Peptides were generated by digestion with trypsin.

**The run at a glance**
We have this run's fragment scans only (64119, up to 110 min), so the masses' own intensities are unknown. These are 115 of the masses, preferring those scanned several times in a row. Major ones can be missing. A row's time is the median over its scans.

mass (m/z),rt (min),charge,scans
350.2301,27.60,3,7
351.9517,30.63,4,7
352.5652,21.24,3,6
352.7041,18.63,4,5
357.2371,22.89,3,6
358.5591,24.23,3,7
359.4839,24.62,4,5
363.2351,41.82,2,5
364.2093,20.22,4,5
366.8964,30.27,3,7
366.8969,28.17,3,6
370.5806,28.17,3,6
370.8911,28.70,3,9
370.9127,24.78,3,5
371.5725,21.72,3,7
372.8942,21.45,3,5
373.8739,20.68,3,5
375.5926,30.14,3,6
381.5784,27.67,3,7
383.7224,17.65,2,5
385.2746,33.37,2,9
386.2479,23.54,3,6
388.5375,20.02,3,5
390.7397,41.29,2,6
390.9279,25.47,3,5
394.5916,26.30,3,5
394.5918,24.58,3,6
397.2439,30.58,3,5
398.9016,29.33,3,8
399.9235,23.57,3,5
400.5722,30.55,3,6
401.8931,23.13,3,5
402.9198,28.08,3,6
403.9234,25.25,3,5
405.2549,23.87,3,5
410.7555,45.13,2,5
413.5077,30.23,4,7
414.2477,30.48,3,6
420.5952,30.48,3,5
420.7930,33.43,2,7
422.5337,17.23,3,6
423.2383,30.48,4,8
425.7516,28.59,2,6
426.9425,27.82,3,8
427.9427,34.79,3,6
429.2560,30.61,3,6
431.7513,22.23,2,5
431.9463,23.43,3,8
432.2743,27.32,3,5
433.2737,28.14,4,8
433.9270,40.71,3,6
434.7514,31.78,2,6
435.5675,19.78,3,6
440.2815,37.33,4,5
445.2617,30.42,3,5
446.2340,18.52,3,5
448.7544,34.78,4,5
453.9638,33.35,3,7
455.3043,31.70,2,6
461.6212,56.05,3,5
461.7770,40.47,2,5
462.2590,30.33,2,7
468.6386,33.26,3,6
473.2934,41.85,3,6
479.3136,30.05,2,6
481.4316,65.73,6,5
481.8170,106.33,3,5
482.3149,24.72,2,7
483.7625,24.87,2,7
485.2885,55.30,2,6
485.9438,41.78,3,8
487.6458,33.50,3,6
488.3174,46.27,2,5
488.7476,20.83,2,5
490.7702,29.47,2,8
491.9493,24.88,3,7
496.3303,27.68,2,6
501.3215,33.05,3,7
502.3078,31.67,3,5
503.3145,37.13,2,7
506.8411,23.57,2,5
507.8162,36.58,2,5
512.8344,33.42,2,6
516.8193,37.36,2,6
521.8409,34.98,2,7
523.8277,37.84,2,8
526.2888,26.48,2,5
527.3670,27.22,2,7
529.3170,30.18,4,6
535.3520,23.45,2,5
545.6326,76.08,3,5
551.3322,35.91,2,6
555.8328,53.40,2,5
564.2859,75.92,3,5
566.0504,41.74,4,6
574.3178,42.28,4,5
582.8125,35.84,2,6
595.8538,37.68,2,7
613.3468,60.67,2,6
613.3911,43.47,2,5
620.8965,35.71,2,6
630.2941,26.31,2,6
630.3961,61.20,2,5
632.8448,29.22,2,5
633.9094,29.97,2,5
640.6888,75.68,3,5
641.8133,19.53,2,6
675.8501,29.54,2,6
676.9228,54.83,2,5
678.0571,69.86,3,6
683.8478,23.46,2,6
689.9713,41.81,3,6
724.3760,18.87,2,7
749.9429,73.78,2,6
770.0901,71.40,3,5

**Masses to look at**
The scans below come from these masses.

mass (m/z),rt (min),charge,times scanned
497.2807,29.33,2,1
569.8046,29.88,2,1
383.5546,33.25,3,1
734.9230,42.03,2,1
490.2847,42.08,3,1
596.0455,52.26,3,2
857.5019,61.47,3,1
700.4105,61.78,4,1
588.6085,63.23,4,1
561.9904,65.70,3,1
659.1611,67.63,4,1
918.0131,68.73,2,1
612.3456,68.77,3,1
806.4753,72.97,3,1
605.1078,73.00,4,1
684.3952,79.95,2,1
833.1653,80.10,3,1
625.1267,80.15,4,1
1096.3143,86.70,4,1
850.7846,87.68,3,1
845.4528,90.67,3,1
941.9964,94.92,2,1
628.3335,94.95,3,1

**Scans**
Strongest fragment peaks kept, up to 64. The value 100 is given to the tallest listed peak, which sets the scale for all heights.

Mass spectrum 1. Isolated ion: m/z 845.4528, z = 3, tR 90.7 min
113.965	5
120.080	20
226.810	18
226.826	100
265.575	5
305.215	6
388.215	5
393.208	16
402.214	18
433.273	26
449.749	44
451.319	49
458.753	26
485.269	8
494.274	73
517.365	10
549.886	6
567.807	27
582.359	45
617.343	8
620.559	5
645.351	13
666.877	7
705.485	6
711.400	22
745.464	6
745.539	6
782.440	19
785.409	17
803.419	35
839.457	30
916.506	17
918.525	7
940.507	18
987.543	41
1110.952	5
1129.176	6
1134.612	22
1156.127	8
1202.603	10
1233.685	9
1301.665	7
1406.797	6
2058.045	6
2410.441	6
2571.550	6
Fragment annotation: 120.08 immonium F, 305.22 tag ion, 433.27 b1, 451.32 y1, 582.36 y2, 645.35 b3, 711.40 y3, 782.44 y4, 785.41 b5-H2O, 803.42 b5, 839.46 y5, 916.51 b6, 940.51 y6, 987.54 b7, 1134.61 b8, 1202.60 y8, 1233.69 b9, 1301.67 y9
Best candidate: [+304.2071]-QPDGTIAFVVDFTGAEMK[+304.2071] [99%]

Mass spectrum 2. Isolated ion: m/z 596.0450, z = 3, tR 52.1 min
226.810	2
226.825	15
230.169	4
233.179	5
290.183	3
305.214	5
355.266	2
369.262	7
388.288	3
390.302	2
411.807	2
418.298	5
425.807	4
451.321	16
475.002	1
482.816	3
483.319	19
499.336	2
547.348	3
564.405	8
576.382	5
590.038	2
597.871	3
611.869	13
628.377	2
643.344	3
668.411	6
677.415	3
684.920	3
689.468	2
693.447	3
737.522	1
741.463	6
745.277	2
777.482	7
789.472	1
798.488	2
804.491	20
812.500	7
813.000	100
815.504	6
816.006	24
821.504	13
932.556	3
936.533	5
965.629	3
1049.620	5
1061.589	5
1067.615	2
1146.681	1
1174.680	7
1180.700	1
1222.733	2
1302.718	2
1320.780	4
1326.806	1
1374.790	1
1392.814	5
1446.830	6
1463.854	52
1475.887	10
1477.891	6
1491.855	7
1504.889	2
Fragment annotation: 305.21 tag ion, 369.26 b1^2+, 425.81 b2^2+, 451.32 y1, 483.32 b3^2+, 547.35 b4^2+, 564.41 y2, 611.87 b5^2+, 668.41 b6^2+, 693.45 y3, 737.52 b1, 821.50 y4, 936.53 y5, 965.63 b3, 1049.62 y6, 1222.73 b5
Best candidate: [+304.2071]-K[+304.2071]IDQEIK[+304.2071] [99%]

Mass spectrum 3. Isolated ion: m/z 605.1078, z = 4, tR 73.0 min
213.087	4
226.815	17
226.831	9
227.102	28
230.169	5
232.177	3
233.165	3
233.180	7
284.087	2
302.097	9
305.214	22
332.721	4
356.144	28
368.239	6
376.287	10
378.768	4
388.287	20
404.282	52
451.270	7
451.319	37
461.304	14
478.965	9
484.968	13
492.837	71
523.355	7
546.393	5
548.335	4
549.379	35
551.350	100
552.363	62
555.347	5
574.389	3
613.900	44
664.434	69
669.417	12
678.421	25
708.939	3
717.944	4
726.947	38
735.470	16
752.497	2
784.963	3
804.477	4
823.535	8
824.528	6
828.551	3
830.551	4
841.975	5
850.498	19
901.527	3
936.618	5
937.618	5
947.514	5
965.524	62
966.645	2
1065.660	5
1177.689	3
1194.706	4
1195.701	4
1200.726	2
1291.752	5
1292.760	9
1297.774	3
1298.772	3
Fragment annotation: 213.09 internal DP, 227.10 internal PE, 302.10 internal ADD, 305.21 tag ion, 356.14 internal PEE, 376.29 a1, 404.28 b1, 451.32 y1, 484.97 y7^3+, 492.84 y3^2+, 523.36 a2, 546.39 internal IK[+304.2071], 549.38 y4^2+, 551.35 b2, 552.36 y2, 613.90 y5^2+, 664.43 b3, 669.42 y6-H2O^2+, 678.42 y6^2+, 717.94 y7-H2O^2+, 726.95 y7^2+, 735.47 b4, 804.48 internal EEIK[+304.2071], 841.98 y9^2+, 850.50 b5, 901.53 internal PEEIK[+304.2071], 947.51 b6-H2O, 965.52 b6
Best candidate: [+304.2071]-VFLADDPEEIK[+304.2071]TK[+304.2071] [99%]

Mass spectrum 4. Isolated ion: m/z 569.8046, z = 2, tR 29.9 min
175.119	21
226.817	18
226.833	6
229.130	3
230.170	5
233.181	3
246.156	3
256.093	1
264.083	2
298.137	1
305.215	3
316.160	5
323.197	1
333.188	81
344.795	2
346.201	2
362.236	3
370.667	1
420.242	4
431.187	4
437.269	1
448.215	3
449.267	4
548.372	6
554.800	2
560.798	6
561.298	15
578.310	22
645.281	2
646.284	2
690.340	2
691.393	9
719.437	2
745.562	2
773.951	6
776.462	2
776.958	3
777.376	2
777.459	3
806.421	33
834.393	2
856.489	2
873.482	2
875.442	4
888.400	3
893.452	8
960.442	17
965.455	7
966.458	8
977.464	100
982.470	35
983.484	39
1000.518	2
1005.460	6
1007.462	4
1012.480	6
Fragment annotation: 175.12 y1, 229.13 y2-NH3, 246.16 y2, 305.22 tag ion, 316.16 y3-NH3, 333.19 y3, 362.24 b1, 431.19 y4-NH3, 448.22 y4, 449.27 b2, 560.80 precursor-H2O^2+, 561.30 y5, 578.31 b3, 690.34 y6, 691.39 b4, 777.38 y7, 806.42 b5, 875.44 b6-H2O, 893.45 b6
Best candidate: [+304.2071]-GSEIDSAR [99%]

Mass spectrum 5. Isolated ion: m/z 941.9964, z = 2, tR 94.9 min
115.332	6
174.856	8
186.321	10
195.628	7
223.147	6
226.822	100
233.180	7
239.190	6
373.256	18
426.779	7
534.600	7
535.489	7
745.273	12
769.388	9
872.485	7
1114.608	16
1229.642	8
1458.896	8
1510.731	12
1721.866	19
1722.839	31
Fragment annotation: 373.26 y3, 769.39 b3, 872.49 y8, 1114.61 y10, 1229.64 y11, 1510.73 b10
Best candidate: [+304.2071]-WYDLEEALADVVR [90%]

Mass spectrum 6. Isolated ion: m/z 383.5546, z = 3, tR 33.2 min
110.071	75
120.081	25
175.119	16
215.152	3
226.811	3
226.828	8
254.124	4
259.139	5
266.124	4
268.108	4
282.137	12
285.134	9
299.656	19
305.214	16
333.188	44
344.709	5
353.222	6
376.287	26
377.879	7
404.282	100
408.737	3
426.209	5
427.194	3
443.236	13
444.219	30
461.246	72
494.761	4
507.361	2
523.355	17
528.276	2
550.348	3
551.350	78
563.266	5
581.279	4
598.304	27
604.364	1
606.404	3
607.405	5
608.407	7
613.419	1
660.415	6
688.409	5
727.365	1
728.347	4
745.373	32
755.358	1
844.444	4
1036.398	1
Fragment annotation: 110.07 immonium H, 120.08 immonium F, 175.12 y1, 259.14 y2-NH3, 266.12 internal HQ, 285.13 internal FH, 299.66 y5^2+, 305.21 tag ion, 333.19 y3, 344.71 b3^2+, 376.29 a1, 377.88 precursor-NH3^3+, 404.28 b1, 408.74 b4^2+, 443.24 y4-H2O, 444.22 y4-NH3, 461.25 y4, 523.36 a2, 551.35 b2, 581.28 y5-NH3, 598.30 y5, 660.42 a3, 688.41 b3, 727.37 y6-H2O, 728.35 y6-NH3, 745.37 y6
Best candidate: [+304.2071]-VFHQGTR [99%]

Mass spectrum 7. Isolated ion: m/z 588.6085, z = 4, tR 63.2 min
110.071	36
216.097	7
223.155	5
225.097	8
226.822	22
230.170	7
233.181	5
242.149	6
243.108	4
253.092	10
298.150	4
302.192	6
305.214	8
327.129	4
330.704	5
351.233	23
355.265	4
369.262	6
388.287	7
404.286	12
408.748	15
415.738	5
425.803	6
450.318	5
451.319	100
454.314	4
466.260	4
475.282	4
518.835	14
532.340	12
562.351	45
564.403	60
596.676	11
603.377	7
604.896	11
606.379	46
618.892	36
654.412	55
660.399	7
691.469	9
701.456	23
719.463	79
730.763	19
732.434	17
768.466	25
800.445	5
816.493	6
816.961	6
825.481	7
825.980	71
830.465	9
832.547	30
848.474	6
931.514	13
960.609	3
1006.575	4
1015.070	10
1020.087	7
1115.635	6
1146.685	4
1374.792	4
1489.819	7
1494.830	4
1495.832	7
Fragment annotation: 110.07 immonium H, 225.10 internal DH-CO, 253.09 internal DH, 305.21 tag ion, 351.23 y3^2+, 369.26 b1^2+, 408.75 y4^2+, 425.80 b2^2+, 451.32 y1, 454.31 b3^2+, 466.26 y5^2+, 518.84 b4^2+, 562.35 b5^2+, 564.40 y2, 596.68 b11^3+, 618.89 b6^2+, 654.41 b7^2+, 701.46 y3, 768.47 b9^2+, 816.49 y4, 825.98 b10^2+, 931.51 y5, 1115.64 y7
Best candidate: [+304.2071]-K[+304.2071]LGESIAIDDHIK[+304.2071] [99%]

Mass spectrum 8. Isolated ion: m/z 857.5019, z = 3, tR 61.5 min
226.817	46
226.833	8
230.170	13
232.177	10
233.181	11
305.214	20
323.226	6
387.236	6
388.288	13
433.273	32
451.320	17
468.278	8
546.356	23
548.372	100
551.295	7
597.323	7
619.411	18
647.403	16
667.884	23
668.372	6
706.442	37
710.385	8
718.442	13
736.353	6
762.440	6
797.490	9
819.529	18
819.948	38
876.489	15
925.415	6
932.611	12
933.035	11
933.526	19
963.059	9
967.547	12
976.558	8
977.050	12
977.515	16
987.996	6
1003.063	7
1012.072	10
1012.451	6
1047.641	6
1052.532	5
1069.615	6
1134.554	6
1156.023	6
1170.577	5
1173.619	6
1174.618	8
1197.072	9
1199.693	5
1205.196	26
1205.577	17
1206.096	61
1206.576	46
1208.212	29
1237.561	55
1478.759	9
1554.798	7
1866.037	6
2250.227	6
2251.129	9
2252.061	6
Fragment annotation: 305.21 tag ion, 433.27 b1, 451.32 y1, 546.36 b2, 548.37 y2, 619.41 y3, 647.40 b3, 706.44 y4, 718.44 b4, 762.44 b9^2+, 797.49 y9^2+, 819.53 y5, 819.95 b10^2+, 876.49 b11^2+, 932.61 y6, 933.04 b12^2+, 967.55 b13-H2O^2+, 976.56 b13^2+, 977.52 b7, 1003.06 b14-H2O^2+, 1012.07 b14^2+, 1047.64 y7, 1069.62 y15^2+
Best candidate: [+304.2071]-QITAGSDNK[+304.2071]DILSAPK[+304.2071] [99%]
Another precursor seems to contribute: [+304.2071]-YEASFK[+304.2071]PQSGGMEQTFR (3+, m/z 857.78): 551.30 y4, 597.32 b2, 925.42 y8, 1012.45 y9, 1237.56 y11

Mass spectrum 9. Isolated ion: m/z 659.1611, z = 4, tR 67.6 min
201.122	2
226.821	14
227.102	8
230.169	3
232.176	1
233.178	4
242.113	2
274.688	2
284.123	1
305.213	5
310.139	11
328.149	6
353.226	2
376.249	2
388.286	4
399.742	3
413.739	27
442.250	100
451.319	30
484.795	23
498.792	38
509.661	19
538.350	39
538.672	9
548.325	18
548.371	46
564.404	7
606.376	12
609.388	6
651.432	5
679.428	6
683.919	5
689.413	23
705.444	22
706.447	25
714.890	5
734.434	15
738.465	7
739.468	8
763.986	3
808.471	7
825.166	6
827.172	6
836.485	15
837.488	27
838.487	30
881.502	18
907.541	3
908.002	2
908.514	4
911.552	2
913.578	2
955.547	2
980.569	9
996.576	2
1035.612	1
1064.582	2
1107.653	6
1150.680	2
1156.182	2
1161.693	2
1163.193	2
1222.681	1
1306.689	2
Fragment annotation: 305.21 tag ion, 451.32 y1, 509.66 b5^3+, 538.67 b6^3+, 564.40 y2, 609.39 b8^3+, 679.43 y3, 763.99 b5^2+, 808.47 y4, 907.54 y5, 913.58 b8^2+, 1035.61 b10^2+, 1107.65 y7, 1222.68 y8
Best candidate: [+304.2071]-K[+304.2071]K[+304.2071]ELN[+0.9840]SIVEDLK[+304.2071] [90%]

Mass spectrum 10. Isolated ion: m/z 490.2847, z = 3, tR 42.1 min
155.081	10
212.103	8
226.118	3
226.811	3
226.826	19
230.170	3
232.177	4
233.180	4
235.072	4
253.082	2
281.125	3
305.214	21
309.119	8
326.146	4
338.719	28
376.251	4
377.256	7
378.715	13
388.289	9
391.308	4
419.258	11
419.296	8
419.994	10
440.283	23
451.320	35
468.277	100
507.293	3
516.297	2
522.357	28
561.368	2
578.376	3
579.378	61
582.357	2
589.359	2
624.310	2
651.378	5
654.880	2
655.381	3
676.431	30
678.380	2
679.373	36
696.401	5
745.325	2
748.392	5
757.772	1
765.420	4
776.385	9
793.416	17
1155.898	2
Fragment annotation: 155.08 internal PG, 212.10 internal PN, 226.12 internal PGA, 305.21 tag ion, 326.15 internal PNN, 338.72 y4^2+, 440.28 a1, 451.32 y1, 468.28 b1, 522.36 y2, 561.37 y3-H2O, 579.38 y3, 651.38 a3, 676.43 y4, 679.37 b3, 765.42 a4, 776.39 b4-NH3, 793.42 b4
Best candidate: [+304.2071]-YPNNPGAK[+304.2071] [99%]

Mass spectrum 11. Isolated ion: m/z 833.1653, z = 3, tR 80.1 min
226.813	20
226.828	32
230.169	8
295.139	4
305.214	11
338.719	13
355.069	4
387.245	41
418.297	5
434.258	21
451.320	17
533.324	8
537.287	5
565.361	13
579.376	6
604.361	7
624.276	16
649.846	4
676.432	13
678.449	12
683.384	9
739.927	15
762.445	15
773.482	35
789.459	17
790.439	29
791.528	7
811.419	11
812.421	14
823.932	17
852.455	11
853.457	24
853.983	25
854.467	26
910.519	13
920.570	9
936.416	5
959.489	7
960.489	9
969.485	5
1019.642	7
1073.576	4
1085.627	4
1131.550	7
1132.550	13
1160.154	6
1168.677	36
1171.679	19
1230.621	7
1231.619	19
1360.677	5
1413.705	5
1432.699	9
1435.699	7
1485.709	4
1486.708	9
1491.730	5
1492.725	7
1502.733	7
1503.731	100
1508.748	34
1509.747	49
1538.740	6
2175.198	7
Fragment annotation: 305.21 tag ion, 451.32 y1, 565.36 y2, 678.45 y3, 683.38 b7^2+, 739.93 b8^2+, 789.46 b9^2+, 791.53 y4, 853.98 b10^2+, 910.52 b11^2+, 920.57 y5, 1019.64 y6
Best candidate: [+304.2071]-ANEANK[+304.2071]ELVELLNK[+304.2071] [70%]; or [+304.2071]-ANEANK[+304.2071]ELVEILNK[+304.2071] [25%]
Another precursor seems to contribute: [+304.2071]-IEGWPPAGWDPSQPPQK[+304.2071] (3+, m/z 833.44): 579.38 y2, 604.36 b3, 676.43 y3, 773.48 y4, 790.44 b4, 1085.63 y7, 1413.71 b10

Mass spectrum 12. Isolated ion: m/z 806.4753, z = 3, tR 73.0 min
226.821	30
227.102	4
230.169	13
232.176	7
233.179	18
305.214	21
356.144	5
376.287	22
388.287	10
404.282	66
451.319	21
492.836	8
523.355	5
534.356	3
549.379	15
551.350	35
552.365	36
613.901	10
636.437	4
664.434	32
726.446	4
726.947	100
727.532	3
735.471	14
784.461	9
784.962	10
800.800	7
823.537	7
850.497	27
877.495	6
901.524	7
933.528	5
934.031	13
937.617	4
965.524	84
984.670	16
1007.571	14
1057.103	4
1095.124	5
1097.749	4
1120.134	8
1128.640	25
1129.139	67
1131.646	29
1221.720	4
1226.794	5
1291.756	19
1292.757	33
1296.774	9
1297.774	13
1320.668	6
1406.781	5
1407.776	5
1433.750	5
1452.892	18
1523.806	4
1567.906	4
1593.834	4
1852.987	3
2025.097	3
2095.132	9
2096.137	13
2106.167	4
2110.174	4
The same neutral mass as scan 3, at another charge and at about the same time. The peaks in common include scan 3's b5, b6, y1, y2, y3^2+, y4^2+, y5^2+ and y7^2+.
Fragment annotation: 227.10 internal PE, 305.21 tag ion, 356.14 internal PEE, 376.29 a1, 404.28 b1, 451.32 y1, 492.84 y3^2+, 523.36 a2, 534.36 y2-H2O, 549.38 y4^2+, 551.35 b2, 552.37 y2, 613.90 y5^2+, 636.44 a3, 664.43 b3, 726.95 y7^2+, 735.47 b4, 784.46 y8^2+, 784.96 y8^2+ iso1, 800.80 precursor-NH3^3+, 850.50 b5, 877.50 y10^2+, 901.52 internal PEEIK[+304.2071], 933.53 b11^2+, 934.03 y11^2+, 965.52 b6, 984.67 y3, 1007.57 y12^2+, 1097.75 y4, 1226.79 y5, 1320.67 b9, 1433.75 b10, 1452.89 y7, 1567.91 y8
Best candidate: [+304.2071]-VFLADDPEEIK[+304.2071]TK[+304.2071] [99%]

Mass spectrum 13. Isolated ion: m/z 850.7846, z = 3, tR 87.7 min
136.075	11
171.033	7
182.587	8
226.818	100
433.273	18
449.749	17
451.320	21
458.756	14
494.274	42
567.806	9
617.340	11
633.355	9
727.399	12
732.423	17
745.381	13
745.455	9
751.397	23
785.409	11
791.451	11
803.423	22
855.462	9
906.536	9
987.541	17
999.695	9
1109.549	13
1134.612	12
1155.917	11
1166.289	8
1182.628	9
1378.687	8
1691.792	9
Compared with scan 1, the neutral mass is about 16.00 Da heavier. Shared peaks include that scan's b1, b5, b7, b8 and y1. Shifted by that mass: that scan's y3 to 727.40, y5 to 855.46.
Fragment annotation: 433.27 b1, 451.32 y1, 727.40 y3, 785.41 b5-H2O, 803.42 b5, 855.46 y5, 987.54 b7, 1134.61 b8
Best candidate: [+304.2071]-QPDGTIAFVVDFTGAEM[+15.9949]K[+304.2071] [90%]

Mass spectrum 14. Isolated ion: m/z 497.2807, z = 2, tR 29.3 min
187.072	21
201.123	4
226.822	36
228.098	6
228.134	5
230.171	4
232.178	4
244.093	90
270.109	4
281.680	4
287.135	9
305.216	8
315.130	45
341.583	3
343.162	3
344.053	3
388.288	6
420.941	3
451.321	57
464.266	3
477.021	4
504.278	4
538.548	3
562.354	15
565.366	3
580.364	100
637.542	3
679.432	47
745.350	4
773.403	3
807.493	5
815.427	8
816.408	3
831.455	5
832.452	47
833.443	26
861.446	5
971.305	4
Fragment annotation: 187.07 b2, 228.13 internal GAV, 244.09 b3, 287.14 a4, 305.22 tag ion, 315.13 b4, 451.32 y1, 562.35 y2-H2O, 580.36 y2, 679.43 y3, 807.49 y5
Best candidate: DAGAVEK[+304.2071] [98%]

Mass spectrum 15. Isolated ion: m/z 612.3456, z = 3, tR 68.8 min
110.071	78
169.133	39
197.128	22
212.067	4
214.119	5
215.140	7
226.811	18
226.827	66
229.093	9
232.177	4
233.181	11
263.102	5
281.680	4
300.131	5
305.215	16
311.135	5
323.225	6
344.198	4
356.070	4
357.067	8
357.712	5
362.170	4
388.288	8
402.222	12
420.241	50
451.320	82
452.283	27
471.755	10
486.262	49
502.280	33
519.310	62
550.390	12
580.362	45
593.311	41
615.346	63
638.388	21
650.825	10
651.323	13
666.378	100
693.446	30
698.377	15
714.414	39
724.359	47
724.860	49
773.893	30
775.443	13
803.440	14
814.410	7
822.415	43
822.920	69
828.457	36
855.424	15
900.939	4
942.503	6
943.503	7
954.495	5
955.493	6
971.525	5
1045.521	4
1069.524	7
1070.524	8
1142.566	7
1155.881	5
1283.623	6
Fragment annotation: 281.68 y2-H2O^2+, 300.13 internal NNA, 305.22 tag ion, 451.32 y1, 452.28 b1, 580.36 y2, 615.35 b2, 693.45 y3, 714.41 b3, 828.46 b4, 942.50 b5, 943.50 b5 iso1
Best candidate: [+304.2071]-FYVNNAELEK[+304.2071] [99%]

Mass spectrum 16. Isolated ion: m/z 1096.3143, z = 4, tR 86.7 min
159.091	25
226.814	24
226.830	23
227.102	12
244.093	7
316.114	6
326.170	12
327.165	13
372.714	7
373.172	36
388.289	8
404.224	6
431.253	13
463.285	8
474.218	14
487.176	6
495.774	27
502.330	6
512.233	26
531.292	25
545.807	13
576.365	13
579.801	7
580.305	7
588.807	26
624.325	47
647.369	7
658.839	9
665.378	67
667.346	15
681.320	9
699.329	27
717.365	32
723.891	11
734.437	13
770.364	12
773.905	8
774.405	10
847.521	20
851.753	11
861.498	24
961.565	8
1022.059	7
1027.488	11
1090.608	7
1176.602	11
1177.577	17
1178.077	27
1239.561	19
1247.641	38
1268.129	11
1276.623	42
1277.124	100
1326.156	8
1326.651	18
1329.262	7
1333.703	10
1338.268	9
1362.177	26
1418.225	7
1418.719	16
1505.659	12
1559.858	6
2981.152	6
Fragment annotation: 159.09 immonium W, 316.11 internal EAD, 326.17 internal PVE, 404.22 y4, 463.29 b2, 512.23 internal PVEAD, 647.37 b4-H2O, 665.38 b4, 861.50 b6, 1027.49 y9, 1176.60 b9, 1177.58 y18^2+, 1178.08 y18^2+ iso1, 1239.56 y11, 1247.64 b10, 1276.62 y20^2+, 1277.12 y20^2+ iso1, 1326.16 y21^2+, 1326.65 y21^2+ iso1, 1418.23 y23^2+, 1418.72 y23^2+ iso1, 1505.66 y13
Best candidate: [+304.2071]-ASTTPVEADAWLIAVPTPFK[+304.2071]GDHEPDMTYVESAAR at M+1 [90%]

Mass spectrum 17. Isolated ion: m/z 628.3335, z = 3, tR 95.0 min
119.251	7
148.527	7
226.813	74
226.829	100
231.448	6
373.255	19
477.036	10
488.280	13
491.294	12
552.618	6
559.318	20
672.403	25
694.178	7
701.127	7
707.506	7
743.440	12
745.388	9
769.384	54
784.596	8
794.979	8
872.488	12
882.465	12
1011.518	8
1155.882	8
The same neutral mass as scan 5, at another charge and at about the same time. Shared peaks include scan 5's b3, y3 and y8.
Fragment annotation: 373.26 y3, 488.28 y4, 491.29 b1, 559.32 y5, 672.40 y6, 743.44 y7, 769.38 b3, 872.49 y8, 882.47 b4, 1011.52 b5
Best candidate: [+304.2071]-WYDLEEALADVVR [99%]

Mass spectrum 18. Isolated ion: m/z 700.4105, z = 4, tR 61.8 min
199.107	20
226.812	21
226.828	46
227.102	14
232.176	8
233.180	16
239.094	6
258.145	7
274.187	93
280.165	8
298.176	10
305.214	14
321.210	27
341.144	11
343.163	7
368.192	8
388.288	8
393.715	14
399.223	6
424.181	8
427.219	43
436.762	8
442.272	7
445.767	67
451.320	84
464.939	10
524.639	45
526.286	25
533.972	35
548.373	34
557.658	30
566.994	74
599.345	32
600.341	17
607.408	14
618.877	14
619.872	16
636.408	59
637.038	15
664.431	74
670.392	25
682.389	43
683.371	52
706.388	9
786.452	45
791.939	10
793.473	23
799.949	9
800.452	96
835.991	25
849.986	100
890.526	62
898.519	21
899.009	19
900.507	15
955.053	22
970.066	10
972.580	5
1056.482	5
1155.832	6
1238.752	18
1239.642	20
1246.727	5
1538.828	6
Fragment annotation: 199.11 internal TP, 227.10 internal PE, 305.21 tag ion, 341.14 internal PEGG, 343.16 internal EGGV, 436.76 y6-H2O^2+, 445.77 y6^2+, 451.32 y1, 533.97 b8^3+, 566.99 b9^3+, 599.35 b10^3+, 607.41 y3, 619.87 b5^2+, 637.04 b11^3+, 664.43 y4, 670.39 b6^2+, 791.94 b8-NH3^2+, 793.47 y5, 800.45 b8^2+, 849.99 b9^2+, 890.53 y6, 898.52 b10^2+, 955.05 b11^2+
Best candidate: [+304.2071]-RTDK[+304.2071]ETPYVPIPEGGVK[+304.2071] [99%]

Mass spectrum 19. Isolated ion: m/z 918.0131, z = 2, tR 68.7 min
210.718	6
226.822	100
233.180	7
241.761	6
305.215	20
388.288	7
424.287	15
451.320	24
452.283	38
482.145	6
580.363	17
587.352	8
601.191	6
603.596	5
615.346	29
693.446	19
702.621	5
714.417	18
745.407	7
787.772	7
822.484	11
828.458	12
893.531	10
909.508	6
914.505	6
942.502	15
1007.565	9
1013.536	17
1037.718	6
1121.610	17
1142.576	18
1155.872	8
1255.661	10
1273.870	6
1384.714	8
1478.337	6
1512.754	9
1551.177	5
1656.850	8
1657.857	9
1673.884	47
The same neutral mass as scan 15, at another charge and at about the same time. The peaks in common include that scan's b1, b2, b3, b4, b5, y1, y2 and y3.
Fragment annotation: 305.22 tag ion, 424.29 a1, 451.32 y1, 452.28 b1, 580.36 y2, 587.35 a2, 615.35 b2, 693.45 y3, 714.42 b3, 822.48 y4, 828.46 b4, 893.53 y5, 909.51 precursor-NH3^2+, 914.51 a5, 942.50 b5, 1007.57 y6, 1013.54 b6, 1121.61 y7, 1142.58 b7, 1255.66 b8, 1384.71 b9
Best candidate: [+304.2071]-FYVNNAELEK[+304.2071] [99%]

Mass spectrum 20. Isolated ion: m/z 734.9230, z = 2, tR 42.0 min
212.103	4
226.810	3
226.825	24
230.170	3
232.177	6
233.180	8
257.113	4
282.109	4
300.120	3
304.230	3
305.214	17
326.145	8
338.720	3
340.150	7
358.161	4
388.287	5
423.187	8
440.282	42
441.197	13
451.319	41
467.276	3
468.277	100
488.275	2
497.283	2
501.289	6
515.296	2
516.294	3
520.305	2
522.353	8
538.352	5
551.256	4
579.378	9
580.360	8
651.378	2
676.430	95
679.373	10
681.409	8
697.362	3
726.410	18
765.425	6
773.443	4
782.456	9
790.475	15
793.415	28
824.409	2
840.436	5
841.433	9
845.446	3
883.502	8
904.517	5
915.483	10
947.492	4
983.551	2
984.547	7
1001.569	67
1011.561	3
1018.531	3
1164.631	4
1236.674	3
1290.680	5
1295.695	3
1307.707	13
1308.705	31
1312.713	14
The same neutral mass as scan 10, in a different charge state and at about the same time. Recurring here: that scan's b1, b3, b4, y1, y2, y3, y4 and y4^2+.
Fragment annotation: 212.10 internal PN, 305.21 tag ion, 326.15 internal PNN, 338.72 y4^2+, 440.28 a1, 451.32 y1, 468.28 b1, 501.29 y7^2+, 522.35 y2, 551.26 internal PNNPGA, 579.38 y3, 651.38 a3, 676.43 y4, 679.37 b3, 726.41 precursor-NH3^2+, 765.43 a4, 773.44 y5-NH3, 790.48 y5, 793.42 b4, 904.52 y6, 947.49 b6, 984.55 y7-NH3, 1001.57 y7, 1018.53 b7
Best candidate: [+304.2071]-YPNNPGAK[+304.2071] [99%]

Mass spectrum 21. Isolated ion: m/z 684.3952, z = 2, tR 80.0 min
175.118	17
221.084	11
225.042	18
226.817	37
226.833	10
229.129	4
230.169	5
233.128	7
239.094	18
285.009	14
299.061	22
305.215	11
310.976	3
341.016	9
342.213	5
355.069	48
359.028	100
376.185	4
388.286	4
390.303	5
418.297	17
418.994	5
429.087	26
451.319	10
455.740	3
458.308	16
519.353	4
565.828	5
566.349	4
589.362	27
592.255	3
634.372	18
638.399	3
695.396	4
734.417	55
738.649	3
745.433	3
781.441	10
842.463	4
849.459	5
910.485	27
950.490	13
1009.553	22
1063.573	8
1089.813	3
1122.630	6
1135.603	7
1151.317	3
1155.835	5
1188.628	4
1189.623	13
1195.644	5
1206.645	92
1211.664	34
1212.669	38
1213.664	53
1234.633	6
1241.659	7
Fragment annotation: 175.12 y1, 229.13 y2-NH3, 305.22 tag ion, 342.21 y3-NH3, 376.19 internal FEV, 390.30 a1, 418.30 b1, 458.31 y4, 519.35 b2, 634.37 b3, 734.42 y6, 781.44 b4, 910.49 b5, 950.49 y8, 1009.55 b6, 1122.63 b7
Best candidate: [+304.2071]-LTDFEVLAR [99%]

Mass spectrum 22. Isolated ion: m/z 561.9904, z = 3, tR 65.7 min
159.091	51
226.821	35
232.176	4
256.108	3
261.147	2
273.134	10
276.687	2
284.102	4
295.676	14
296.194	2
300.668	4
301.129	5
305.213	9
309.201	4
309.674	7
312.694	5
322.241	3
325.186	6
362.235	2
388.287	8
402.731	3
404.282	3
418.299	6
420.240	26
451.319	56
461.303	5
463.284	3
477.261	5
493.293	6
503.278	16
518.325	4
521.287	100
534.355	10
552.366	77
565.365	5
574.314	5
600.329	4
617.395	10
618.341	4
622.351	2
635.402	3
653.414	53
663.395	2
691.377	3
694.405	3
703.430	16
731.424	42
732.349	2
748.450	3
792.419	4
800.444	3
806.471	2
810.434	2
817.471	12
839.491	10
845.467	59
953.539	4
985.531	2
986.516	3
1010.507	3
Fragment annotation: 159.09 immonium W, 273.13 internal NW-CO, 276.69 y2^2+, 301.13 internal NW, 305.21 tag ion, 325.19 internal PIN, 420.24 b1, 451.32 y1, 493.29 a2, 503.28 b2-H2O, 521.29 b2, 534.36 y2-H2O, 552.37 y2, 600.33 b3-H2O, 618.34 b3, 635.40 y3-H2O, 653.41 y3, 703.43 a4, 731.42 b4, 817.47 a5, 839.49 y4, 845.47 b5, 953.54 y5
Best candidate: [+304.2071]-DTPINWTTK[+304.2071] [99%]

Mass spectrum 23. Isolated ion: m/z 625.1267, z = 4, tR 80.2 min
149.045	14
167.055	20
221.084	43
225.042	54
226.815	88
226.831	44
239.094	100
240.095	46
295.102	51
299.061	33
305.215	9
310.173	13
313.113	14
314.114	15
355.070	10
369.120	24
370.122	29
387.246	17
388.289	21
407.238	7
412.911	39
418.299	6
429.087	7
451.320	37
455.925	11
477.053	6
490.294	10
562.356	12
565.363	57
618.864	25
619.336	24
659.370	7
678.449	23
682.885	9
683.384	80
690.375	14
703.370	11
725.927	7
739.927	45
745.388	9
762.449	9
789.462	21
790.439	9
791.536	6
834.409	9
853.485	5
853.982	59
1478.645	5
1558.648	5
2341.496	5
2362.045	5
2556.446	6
Fragment annotation: 305.22 tag ion, 451.32 y1, 490.29 b2, 565.36 y2, 618.86 b6^2+, 619.34 b3, 678.45 y3, 683.38 b7^2+, 690.38 b4, 739.93 b8^2+, 789.46 b9^2+, 791.54 y4, 853.98 b10^2+
Best candidate: [+304.2071]-ANEANK[+304.2071]ELVELLNK[+304.2071] [70%]; or [+304.2071]-ANEANK[+304.2071]ELVEILNK[+304.2071] [25%]

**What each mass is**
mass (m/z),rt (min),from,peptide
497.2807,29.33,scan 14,DAGAVEK[+304.2071]
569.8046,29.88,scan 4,[+304.2071]-GSEIDSAR
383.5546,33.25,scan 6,[+304.2071]-VFHQGTR
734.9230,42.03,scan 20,[+304.2071]-YPNNPGAK[+304.2071]
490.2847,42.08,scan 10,[+304.2071]-YPNNPGAK[+304.2071]
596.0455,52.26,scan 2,[+304.2071]-K[+304.2071]IDQEIK[+304.2071]
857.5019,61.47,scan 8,[+304.2071]-QITAGSDNK[+304.2071]DILSAPK[+304.2071]
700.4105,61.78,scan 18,[+304.2071]-RTDK[+304.2071]ETPYVPIPEGGVK[+304.2071]
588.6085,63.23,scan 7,[+304.2071]-K[+304.2071]LGESIAIDDHIK[+304.2071]
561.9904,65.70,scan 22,[+304.2071]-DTPINWTTK[+304.2071]
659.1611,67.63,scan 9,[+304.2071]-K[+304.2071]K[+304.2071]ELN[+0.9840]SIVEDLK[+304.2071]
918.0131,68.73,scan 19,[+304.2071]-FYVNNAELEK[+304.2071]
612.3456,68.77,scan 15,[+304.2071]-FYVNNAELEK[+304.2071]
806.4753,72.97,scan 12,[+304.2071]-VFLADDPEEIK[+304.2071]TK[+304.2071]
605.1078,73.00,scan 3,[+304.2071]-VFLADDPEEIK[+304.2071]TK[+304.2071]
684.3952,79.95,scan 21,[+304.2071]-LTDFEVLAR
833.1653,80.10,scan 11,[+304.2071]-ANEANK[+304.2071]ELVELLNK[+304.2071] (I or L uncertain)
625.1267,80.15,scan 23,[+304.2071]-ANEANK[+304.2071]ELVELLNK[+304.2071] (I or L uncertain)
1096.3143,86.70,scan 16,[+304.2071]-ASTTPVEADAWLIAVPTPFK[+304.2071]GDHEPDMTYVESAAR at M+1
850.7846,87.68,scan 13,[+304.2071]-QPDGTIAFVVDFTGAEM[+15.9949]K[+304.2071]
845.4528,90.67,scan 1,[+304.2071]-QPDGTIAFVVDFTGAEMK[+304.2071]
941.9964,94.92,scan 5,[+304.2071]-WYDLEEALADVVR
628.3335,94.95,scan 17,[+304.2071]-WYDLEEALADVVR